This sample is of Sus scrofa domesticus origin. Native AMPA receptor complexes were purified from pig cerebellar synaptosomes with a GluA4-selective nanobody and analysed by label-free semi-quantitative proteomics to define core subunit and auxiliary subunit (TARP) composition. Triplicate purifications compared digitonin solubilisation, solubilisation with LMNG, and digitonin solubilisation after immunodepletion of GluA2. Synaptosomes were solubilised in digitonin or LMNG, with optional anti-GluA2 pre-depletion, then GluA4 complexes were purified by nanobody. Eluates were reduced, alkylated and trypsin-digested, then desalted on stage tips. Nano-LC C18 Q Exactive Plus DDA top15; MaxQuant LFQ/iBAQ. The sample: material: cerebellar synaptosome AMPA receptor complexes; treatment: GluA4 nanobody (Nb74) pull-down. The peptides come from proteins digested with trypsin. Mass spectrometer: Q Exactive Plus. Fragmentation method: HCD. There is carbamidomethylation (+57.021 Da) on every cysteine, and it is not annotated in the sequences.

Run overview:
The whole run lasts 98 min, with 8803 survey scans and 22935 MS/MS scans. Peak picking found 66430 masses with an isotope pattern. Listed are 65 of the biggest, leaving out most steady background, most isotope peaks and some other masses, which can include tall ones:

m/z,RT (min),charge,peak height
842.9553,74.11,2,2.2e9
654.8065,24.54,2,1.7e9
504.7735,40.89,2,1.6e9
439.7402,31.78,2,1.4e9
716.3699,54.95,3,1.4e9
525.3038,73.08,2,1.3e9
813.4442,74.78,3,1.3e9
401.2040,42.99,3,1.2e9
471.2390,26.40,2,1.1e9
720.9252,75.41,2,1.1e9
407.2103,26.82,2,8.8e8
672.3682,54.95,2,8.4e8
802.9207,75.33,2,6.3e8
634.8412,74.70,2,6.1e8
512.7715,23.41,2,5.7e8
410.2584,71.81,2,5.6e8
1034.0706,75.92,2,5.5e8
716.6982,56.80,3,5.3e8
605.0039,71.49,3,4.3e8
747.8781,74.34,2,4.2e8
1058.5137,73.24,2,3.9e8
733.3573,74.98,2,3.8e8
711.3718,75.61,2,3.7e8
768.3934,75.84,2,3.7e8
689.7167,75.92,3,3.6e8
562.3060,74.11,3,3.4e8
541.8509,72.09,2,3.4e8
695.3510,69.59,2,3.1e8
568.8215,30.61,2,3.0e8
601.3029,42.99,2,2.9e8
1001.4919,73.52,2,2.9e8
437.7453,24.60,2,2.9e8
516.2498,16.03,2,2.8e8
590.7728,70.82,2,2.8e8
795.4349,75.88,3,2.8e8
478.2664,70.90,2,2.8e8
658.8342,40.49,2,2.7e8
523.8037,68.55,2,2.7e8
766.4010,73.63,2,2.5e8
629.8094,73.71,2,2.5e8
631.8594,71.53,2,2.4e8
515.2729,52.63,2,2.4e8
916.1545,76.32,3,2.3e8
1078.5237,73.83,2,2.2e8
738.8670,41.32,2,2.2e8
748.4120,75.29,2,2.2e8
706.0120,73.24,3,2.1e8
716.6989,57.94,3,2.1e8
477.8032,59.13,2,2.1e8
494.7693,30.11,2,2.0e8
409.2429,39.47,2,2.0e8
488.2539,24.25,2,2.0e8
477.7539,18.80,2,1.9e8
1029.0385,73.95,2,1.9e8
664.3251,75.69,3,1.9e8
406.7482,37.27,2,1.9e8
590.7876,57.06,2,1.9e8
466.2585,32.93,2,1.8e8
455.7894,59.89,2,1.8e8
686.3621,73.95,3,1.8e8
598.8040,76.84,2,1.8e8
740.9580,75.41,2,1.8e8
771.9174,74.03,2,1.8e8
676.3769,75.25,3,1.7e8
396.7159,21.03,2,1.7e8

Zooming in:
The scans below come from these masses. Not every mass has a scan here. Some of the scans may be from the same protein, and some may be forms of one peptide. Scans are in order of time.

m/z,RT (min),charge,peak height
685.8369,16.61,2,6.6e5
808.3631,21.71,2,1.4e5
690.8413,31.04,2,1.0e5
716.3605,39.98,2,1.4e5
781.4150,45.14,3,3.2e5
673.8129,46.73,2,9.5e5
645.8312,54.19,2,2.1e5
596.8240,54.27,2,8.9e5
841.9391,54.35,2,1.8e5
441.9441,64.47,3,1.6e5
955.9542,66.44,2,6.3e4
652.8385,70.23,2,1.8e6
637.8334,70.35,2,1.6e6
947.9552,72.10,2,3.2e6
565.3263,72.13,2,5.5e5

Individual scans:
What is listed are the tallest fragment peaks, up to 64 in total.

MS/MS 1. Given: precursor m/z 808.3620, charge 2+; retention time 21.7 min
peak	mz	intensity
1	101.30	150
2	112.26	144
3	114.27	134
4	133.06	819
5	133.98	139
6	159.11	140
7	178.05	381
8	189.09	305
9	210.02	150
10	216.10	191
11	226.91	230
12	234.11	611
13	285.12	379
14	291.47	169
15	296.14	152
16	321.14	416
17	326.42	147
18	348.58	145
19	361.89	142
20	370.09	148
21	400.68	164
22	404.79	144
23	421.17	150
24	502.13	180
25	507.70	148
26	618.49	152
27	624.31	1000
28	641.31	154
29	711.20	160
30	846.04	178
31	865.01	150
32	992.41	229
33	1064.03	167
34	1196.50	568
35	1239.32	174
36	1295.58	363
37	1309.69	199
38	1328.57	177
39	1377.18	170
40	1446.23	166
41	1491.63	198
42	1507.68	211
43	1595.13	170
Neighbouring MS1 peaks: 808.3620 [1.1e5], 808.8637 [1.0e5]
Rank 1: SAHSLQPSSGDEVSTN
Reliability: 90%
Ions assigned: 624.31 is b6, 133.06 is y1, 234.11 is y2, 1196.50 is b12, 321.14 is y3, 1295.58 is b13, 189.09 is int. ST, 992.41 is y10, 216.10 is y2-H2O, 296.14 is b3

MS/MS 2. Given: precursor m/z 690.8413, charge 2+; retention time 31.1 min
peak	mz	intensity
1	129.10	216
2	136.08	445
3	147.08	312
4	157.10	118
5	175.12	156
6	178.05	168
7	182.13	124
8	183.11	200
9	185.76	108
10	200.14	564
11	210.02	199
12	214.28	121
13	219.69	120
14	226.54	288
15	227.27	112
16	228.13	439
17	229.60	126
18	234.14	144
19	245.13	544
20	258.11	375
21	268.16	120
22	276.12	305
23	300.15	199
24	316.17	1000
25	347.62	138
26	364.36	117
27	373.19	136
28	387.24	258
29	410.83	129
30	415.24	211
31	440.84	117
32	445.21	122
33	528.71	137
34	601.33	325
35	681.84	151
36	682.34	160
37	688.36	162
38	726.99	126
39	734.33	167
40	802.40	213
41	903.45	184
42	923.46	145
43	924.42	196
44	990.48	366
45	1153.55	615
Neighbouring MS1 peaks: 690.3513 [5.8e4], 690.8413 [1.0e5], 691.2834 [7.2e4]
Rank 1: QVYSTNSPSELR
Reliability: 99%
Ions assigned: 1153.55 is y10, 200.14 is a2, 136.08 is imm. Y, 228.13 is b2, 990.48 is y9, 601.33 is y5, 802.40 is y7, 903.45 is y8, 688.36 is y6, 682.34 is p-H2O(2+) M+1, 175.12 is y1, 681.84 is p-H2O(2+), 373.19 is b3-H2O

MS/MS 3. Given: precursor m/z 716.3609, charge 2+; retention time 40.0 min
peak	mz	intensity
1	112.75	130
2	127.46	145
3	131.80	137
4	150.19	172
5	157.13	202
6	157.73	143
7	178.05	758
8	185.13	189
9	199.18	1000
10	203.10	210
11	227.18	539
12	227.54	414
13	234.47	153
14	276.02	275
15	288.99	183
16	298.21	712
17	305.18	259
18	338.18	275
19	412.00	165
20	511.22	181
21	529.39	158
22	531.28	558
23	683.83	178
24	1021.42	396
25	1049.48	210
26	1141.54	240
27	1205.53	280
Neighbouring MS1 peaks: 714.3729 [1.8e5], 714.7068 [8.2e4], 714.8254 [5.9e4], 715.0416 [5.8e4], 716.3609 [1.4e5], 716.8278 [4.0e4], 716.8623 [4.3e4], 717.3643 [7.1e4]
Rank 1: LIAINM(ox)NDPEASK
Reliability: 90%
Ions assigned: 199.18 is a2, 298.21 is b3, 531.28 is y5, 227.18 is b2, 1021.42 is y9, 1205.53 is y11, 305.18 is y3, 1141.54 is y11-CH4SO, 157.13 is int. IA-CO, 185.13 is int. IA, 511.22 is y9(2+)

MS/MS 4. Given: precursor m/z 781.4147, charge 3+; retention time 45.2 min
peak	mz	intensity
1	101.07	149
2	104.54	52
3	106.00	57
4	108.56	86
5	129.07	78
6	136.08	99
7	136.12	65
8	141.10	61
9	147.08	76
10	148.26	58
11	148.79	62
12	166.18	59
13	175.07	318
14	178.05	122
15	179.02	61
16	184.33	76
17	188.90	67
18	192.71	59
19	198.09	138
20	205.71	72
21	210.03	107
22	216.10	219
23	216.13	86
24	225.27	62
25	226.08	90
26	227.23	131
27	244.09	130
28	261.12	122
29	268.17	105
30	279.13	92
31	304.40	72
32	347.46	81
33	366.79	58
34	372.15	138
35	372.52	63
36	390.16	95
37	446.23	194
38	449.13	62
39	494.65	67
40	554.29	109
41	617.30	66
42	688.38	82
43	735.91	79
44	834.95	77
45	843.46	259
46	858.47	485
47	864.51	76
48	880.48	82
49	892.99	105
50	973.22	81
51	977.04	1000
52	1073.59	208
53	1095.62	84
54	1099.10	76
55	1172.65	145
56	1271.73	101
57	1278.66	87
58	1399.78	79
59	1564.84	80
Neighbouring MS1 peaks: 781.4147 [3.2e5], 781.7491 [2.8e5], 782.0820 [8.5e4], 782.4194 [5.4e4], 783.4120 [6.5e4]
Rank 1: SSSQPAVSQAGAVVSKPTTLPSSR
Reliability: 90%
Ions assigned: 977.04 is y20(2+), 858.47 is y8, 175.07 is b2, 843.46 is y17(2+), 216.10 is int. SQ, 1073.59 is y10, 446.23 is y4, 101.07 is imm. Q, 1172.65 is y11, 372.15 is b4-H2O, 198.09 is int. SQ-H2O, 244.09 is b3-H2O, 554.29 is int. PAVSQA, 892.99 is y18(2+), 268.17 is int. PAV, 1271.73 is y12, 390.16 is b4, 216.13 is int. SK, 1399.78 is y14, 735.91 is y15(2+), 129.07 is int. AG, 834.95 is y17-NH3(2+), 147.08 is a2

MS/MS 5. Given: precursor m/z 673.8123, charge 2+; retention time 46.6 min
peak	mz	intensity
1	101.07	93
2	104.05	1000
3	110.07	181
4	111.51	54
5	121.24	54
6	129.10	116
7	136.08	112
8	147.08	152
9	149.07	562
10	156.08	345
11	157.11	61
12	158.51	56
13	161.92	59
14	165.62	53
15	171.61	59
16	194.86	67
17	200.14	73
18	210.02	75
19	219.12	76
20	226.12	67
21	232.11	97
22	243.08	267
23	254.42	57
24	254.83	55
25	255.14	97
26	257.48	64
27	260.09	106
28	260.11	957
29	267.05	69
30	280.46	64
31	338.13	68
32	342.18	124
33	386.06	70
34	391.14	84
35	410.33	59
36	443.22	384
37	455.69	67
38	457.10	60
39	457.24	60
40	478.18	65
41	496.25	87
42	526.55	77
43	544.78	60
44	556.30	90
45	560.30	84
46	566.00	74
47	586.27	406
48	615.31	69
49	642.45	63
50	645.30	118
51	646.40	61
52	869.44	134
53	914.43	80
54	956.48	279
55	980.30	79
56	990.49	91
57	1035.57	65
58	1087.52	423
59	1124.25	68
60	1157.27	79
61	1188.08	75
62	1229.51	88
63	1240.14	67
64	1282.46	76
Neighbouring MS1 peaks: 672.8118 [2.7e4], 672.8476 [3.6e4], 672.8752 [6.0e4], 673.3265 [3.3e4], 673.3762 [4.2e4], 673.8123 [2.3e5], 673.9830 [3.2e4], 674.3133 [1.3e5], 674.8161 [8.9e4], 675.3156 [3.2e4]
Rank 1: MQMSANQLTSVH
Reliability: 99%
Ions assigned: 104.05 is imm. M, 260.11 is b2, 1087.52 is y10, 443.22 is y4, 156.08 is y1, 956.48 is y9, 243.08 is b2-NH3, 110.07 is imm. H, 869.44 is y8, 342.18 is y3, 232.11 is a2, 255.14 is y2, 101.07 is imm. Q, 556.30 is y5, 391.14 is b3, 478.18 is b4, 457.24 is int. NQLT

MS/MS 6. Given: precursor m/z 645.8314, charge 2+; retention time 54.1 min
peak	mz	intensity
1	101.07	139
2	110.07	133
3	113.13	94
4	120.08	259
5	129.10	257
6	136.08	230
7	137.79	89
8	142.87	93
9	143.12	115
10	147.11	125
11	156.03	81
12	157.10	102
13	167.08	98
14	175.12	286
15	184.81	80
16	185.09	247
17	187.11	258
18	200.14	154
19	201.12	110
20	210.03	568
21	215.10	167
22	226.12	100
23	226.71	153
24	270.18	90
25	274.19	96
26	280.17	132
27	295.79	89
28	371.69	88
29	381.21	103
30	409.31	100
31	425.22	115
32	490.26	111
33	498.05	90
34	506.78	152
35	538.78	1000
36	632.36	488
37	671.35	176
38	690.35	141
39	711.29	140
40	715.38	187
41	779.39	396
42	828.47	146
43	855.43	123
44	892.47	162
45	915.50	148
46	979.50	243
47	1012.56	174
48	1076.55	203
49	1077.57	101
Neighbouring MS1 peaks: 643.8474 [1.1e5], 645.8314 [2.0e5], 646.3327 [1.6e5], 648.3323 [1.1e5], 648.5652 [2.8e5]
Rank 1: VDPSIM(ox)GGMIVR
Reliability: 98%
Ions assigned: 538.78 is y10(2+), 632.36 is y6, 779.39 is y7, 175.12 is y1, 187.11 is a2, 979.50 is y9, 1076.55 is y10, 1012.56 is y10-CH4SO, 215.10 is b2, 892.47 is y8, 506.78 is y10-CH4SO(2+), 915.50 is y9-CH4SO, 828.47 is y8-CH4SO, 490.26 is y9(2+), 274.19 is y2

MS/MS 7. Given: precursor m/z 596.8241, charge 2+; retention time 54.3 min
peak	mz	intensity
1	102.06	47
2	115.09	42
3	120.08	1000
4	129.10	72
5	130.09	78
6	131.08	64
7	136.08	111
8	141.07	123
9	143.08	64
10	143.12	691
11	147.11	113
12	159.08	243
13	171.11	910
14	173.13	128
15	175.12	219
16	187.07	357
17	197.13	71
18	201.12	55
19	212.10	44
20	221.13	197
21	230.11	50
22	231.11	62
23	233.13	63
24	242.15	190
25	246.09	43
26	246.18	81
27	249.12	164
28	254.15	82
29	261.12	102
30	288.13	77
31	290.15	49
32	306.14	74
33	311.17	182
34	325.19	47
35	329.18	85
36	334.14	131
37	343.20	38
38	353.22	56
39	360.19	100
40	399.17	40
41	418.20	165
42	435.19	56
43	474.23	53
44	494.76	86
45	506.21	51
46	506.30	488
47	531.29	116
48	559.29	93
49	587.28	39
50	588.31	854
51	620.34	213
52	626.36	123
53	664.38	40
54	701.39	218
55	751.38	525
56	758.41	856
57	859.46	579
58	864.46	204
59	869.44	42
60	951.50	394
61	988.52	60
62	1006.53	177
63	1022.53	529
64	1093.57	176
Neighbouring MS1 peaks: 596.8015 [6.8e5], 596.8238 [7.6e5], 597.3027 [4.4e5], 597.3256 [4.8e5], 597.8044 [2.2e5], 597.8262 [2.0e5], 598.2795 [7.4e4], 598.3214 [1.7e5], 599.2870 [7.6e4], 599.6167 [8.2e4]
Rank 1: VAASIMNPYVK
Reliability: 99%
Ions assigned: 171.11 is b2, 588.31 is p-NH3(2+), 143.12 is a2, 1022.53 is y9, 751.38 is y6, 506.30 is y4, 951.50 is y8, 159.08 is int. AS, 620.34 is y5, 864.46 is y7, 242.15 is b3, 311.17 is b4-H2O, 1093.57 is y10, 173.13 is int. SI-CO, 141.07 is int. AS-H2O, 147.11 is y1, 136.08 is imm. Y, 261.12 is int. PY, 360.19 is int. PYV, 329.18 is b4, 246.18 is y2, 130.09 is y1-NH3, 129.10 is y1-H2O, 143.08 is int. AA, 131.08 is int. AS-CO, 233.13 is int. PY-CO, 201.12 is int. SI, 474.23 is int. NPYV, 506.21 is int. MNPY, 230.11 is int. AAS, 212.10 is int. NP, 246.09 is int. MN, 115.09 is int. AA-CO, 343.20 is int. AASI

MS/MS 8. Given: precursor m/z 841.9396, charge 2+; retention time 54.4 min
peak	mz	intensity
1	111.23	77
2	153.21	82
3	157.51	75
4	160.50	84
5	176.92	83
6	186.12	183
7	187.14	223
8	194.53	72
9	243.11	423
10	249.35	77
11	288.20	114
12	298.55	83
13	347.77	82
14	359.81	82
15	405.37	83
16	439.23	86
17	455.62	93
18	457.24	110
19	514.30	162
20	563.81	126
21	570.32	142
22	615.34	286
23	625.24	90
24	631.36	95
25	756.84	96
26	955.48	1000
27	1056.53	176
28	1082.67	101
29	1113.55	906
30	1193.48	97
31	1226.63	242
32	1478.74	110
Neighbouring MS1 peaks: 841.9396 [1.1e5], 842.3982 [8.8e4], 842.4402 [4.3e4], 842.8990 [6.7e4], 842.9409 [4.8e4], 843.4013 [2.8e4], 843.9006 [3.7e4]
Rank 1: TLNQLGTPQDTPELR
Reliability: 99%
Ions assigned: 955.48 is y8, 1113.55 is y10, 243.11 is int. NQ, 615.34 is y5, 1226.63 is y11, 187.14 is a2, 1056.53 is y9, 514.30 is y4, 570.32 is b5, 288.20 is y2, 457.24 is b4, 439.23 is b4-H2O

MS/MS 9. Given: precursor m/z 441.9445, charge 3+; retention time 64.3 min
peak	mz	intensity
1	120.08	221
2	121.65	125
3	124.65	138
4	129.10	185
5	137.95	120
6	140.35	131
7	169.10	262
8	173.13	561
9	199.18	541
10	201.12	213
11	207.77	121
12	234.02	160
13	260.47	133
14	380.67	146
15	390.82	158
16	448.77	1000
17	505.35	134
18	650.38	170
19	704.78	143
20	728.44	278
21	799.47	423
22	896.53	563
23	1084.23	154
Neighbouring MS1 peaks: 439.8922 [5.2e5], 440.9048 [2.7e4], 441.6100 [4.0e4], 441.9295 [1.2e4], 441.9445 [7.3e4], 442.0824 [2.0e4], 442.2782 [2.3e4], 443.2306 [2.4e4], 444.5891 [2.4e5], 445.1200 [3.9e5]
Rank 1: LLSLPASLRPQK as its M+1 isotope
Reliability: 90%
Ions assigned: 448.77 is y8(2+), 896.53 is y8, 173.13 is int. LS-CO, 199.18 is a2, 799.47 is y7, 728.44 is y6, 169.10 is int. PA, 201.12 is int. LS, 129.10 is y1-H2O

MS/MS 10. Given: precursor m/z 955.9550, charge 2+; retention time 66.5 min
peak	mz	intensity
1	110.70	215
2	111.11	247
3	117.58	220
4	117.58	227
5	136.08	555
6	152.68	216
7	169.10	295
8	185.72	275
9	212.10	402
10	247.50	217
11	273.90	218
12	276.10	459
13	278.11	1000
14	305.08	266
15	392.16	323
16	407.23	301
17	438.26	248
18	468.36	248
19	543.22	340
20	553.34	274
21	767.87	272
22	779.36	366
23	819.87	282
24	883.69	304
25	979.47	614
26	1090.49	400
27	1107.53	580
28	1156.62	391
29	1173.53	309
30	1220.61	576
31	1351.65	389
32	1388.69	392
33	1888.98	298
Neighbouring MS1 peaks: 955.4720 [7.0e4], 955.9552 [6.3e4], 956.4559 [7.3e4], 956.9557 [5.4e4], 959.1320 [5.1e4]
Rank 1: YNNPAMLQSIDQEM(ox)LK
Reliability: 99%
Ions assigned: 278.11 is b2, 979.47 is y8, 1107.53 is y9, 1220.61 is y10, 136.08 is imm. Y, 212.10 is int. NP, 1090.49 is y9-NH3, 1156.62 is y10-CH4SO, 1351.65 is y11, 779.36 is y6, 543.22 is b5-NH3, 392.16 is b3, 407.23 is y3, 169.10 is int. PA

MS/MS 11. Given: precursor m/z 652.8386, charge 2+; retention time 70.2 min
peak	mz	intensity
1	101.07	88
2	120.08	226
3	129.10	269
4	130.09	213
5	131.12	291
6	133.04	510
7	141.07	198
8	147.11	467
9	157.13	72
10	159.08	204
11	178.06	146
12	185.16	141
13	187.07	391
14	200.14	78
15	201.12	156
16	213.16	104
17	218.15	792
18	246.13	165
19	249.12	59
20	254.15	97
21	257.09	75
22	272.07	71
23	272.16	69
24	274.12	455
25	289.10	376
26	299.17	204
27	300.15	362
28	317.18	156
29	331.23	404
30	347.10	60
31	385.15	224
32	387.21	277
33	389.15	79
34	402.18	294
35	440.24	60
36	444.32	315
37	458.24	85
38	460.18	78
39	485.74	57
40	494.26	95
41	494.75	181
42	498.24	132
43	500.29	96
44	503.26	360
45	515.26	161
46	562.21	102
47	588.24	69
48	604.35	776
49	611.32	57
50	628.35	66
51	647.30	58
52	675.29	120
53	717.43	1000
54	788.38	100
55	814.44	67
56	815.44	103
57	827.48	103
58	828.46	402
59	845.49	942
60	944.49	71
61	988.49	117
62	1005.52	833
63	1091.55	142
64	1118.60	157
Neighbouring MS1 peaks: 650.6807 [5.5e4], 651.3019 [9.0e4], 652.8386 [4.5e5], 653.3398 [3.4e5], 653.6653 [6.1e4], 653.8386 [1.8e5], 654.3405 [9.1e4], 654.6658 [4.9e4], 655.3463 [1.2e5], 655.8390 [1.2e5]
Rank 1: ADLCQLCLLAK
Reliability: 99%
Ions assigned: 717.43 is y6, 845.49 is y7, 1005.52 is y8, 218.15 is y2, 604.35 is y5, 133.04 is imm. C(cam), 147.11 is y1, 274.12 is int. LC, 331.23 is y3, 828.46 is y7-NH3, 187.07 is b2, 289.10 is int. CQ, 300.15 is b3, 503.26 is y8(2+), 444.32 is y4, 402.18 is int. LCQ, 387.21 is int. LCL, 129.10 is y1-H2O, 130.09 is y1-NH3, 159.08 is a2, 494.75 is y8-NH3(2+), 246.13 is int. LC-CO, 515.26 is int. LCQL, 1118.60 is y9, 201.12 is y2-NH3, 988.49 is y8-NH3, 562.21 is int. CQLC, 500.29 is int. LCLL, 101.07 is imm. Q, 458.24 is int. CLLA, 389.15 is int. DLC, 460.18 is b4, 200.14 is y2-H2O, 588.24 is b5, 272.16 is a3

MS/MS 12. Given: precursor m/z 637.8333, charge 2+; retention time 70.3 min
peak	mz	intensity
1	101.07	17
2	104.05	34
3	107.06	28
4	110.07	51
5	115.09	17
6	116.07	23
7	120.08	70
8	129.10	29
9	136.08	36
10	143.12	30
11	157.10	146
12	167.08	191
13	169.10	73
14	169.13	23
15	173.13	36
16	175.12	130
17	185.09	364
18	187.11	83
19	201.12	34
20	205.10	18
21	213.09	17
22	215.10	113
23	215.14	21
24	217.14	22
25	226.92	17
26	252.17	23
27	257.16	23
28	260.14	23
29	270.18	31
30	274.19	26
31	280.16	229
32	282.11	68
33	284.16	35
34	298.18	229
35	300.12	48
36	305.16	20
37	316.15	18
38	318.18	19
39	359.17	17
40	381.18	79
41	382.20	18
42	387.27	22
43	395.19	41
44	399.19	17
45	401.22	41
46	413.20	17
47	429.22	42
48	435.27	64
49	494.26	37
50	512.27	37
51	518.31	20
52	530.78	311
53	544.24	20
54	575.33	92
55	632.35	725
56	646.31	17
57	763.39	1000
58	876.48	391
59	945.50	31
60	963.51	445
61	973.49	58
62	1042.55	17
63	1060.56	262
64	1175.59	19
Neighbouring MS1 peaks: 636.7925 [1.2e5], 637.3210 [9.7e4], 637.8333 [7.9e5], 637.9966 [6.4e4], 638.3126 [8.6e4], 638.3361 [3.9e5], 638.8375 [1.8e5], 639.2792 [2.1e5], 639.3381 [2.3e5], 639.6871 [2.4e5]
Compared with scan 6, this peptide measures about 16.00 Da lighter. Recurring here: that scan's b2, y1, y2 and y6. Moved by the same mass, divided by the ion's charge: scan 6's y7 to 763.39, y8 to 876.48, y9 to 963.51, y10 to 1060.56, y10(2+) to 530.78.
Rank 1: VDPSIMGGMIVR
Reliability: 99%
Ions assigned: 763.39 is y7, 632.35 is y6, 963.51 is y9, 876.48 is y8, 185.09 is int. PS, 530.78 is y10(2+), 1060.56 is y10, 280.16 is int. PSI-H2O, 298.18 is int. PSI, 167.08 is int. PS-H2O, 157.10 is int. PS-CO, 175.12 is y1, 215.10 is b2, 575.33 is y5, 187.11 is a2, 381.18 is b4-H2O, 282.11 is int. DPS-H2O, 300.12 is int. DPS, 429.22 is int. PSIM, 401.22 is int. GMIV, 512.27 is b5, 494.26 is b5-H2O, 173.13 is int. SI-CO, 284.16 is a3, 201.12 is int. SI, 104.05 is imm. M, 945.50 is y9-H2O, 274.19 is y2, 257.16 is y2-NH3, 387.27 is y3, 518.31 is y4, 1175.59 is y11, 382.20 is y7(2+), 399.19 is b4, 413.20 is int. DPSI, 213.09 is int. DP, 1042.55 is y10-H2O, 359.17 is int. IMGG

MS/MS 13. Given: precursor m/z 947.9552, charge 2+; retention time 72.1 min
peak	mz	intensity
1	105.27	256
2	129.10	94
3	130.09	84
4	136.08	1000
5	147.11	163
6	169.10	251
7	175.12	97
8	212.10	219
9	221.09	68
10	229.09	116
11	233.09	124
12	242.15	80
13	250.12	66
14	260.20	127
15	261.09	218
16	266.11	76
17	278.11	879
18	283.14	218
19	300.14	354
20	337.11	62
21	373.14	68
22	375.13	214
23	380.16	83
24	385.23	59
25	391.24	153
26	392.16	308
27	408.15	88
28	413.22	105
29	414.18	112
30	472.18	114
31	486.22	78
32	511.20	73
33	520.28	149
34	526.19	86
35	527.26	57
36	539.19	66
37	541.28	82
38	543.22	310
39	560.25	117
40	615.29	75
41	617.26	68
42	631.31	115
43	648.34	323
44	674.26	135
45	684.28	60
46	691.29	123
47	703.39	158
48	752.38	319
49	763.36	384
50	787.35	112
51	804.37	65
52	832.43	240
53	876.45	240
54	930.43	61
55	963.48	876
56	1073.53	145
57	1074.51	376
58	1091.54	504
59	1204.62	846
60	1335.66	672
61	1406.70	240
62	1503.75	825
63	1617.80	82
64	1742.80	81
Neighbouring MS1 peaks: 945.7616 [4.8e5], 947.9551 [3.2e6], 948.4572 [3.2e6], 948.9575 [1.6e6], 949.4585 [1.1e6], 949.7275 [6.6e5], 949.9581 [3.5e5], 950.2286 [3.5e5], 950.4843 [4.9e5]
Compared with scan 10, the neutral mass is about 16.00 Da lighter. Shared peaks include that scan's b2 and b3. Shifted by that mass: that scan's y3 to 391.24, y6 to 763.36, y8 to 963.48, y9 to 1091.54, y10 to 1204.62.
Rank 1: YNNPAMLQSIDQEMLK
Reliability: 99%
Ions assigned: 136.08 is imm. Y, 278.11 is b2, 963.48 is y8, 1204.62 is y10, 1503.75 is y13, 1335.66 is y11, 1091.54 is y9, 763.36 is y6, 1074.51 is y9-NH3, 300.14 is int. PAM, 648.34 is y5, 752.38 is y13(2+), 543.22 is b5-NH3, 392.16 is b3, 169.10 is int. PA, 1406.70 is y12, 876.45 is y7, 212.10 is int. NP, 283.14 is int. NPA, 261.09 is b2-NH3, 375.13 is b3-NH3, 147.11 is y1, 391.24 is y3, 520.28 is y4, 1073.53 is y9-H2O, 674.26 is b6-NH3, 260.20 is y2, 691.29 is b6, 560.25 is b5, 229.09 is int. NN, 631.31 is y5-NH3, 472.18 is b4-NH3, 787.35 is b7-NH3, 414.18 is int. NPAM, 413.22 is int. PAML, 129.10 is y1-H2O, 130.09 is y1-NH3, 541.28 is int. PAMLQ, 1617.80 is y14, 242.15 is int. LQ, 486.22 is int. IDQE, 373.14 is int. DQE, 250.12 is a2, 804.37 is b7

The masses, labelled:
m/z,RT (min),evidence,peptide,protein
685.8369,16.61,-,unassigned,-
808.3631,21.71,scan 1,SAHSLQPSSGDEVSTN,Trafficking protein particle complex 9 (A0A8D1BAL6)
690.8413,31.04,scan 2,QVYSTNSPSELR,COP9 signalosome complex subunit 3 (A0A480PTM7)
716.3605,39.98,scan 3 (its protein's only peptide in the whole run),LIAINM(ox)NDPEASK,inorganic diphosphatase (A0A8D1ZSH8) (rests on one peptide)
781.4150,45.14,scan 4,SSSQPAVSQAGAVVSKPTTLPSSR,"NADH dehydrogenase [ubiquinone] iron-sulfur protein 7, mitochondrial (A0A8D0VPS8)"
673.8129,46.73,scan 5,MQMSANQLTSVH,COP9 signalosome complex subunit 3 (A0A480PTM7)
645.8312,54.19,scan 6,VDPSIM(ox)GGMIVR,ATP5PO
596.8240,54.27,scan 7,VAASIMNPYVK,ATP5PO
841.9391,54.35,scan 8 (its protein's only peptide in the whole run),TLNQLGTPQDTPELR,STX7 (rests on one peptide)
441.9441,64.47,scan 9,LLSLPASLRPQK as its M+1 isotope,Trafficking protein particle complex 9 (A0A8D1BAL6)
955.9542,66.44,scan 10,YNNPAMLQSIDQEM(ox)LK,COP9 signalosome complex subunit 3 (A0A480PTM7)
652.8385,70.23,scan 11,ADLCQLCLLAK,COP9 signalosome complex subunit 3 (A0A480PTM7)
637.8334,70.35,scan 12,VDPSIMGGMIVR,ATP5PO
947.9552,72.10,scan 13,YNNPAMLQSIDQEMLK,COP9 signalosome complex subunit 3 (A0A480PTM7)
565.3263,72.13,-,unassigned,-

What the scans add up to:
- Scans 1 and 9: 2 peptides of Trafficking protein particle complex 9 (A0A8D1BAL6). These scans cover residues 536-547 and 697-712 of its 1174 residues.
- Scans 2, 5, 10, 11 and 13: 4 peptides of COP9 signalosome complex subunit 3 (A0A480PTM7). These scans cover residues 131-153, 265-276 and 367-382 of its 423 residues.
- Scans 6, 7 and 12: 2 peptides of ATP synthase peripheral stalk subunit OSCP, mitochondrial (ATP5PO, Q2EN81). These scans cover residues 74-84 and 177-188 of its 213 residues.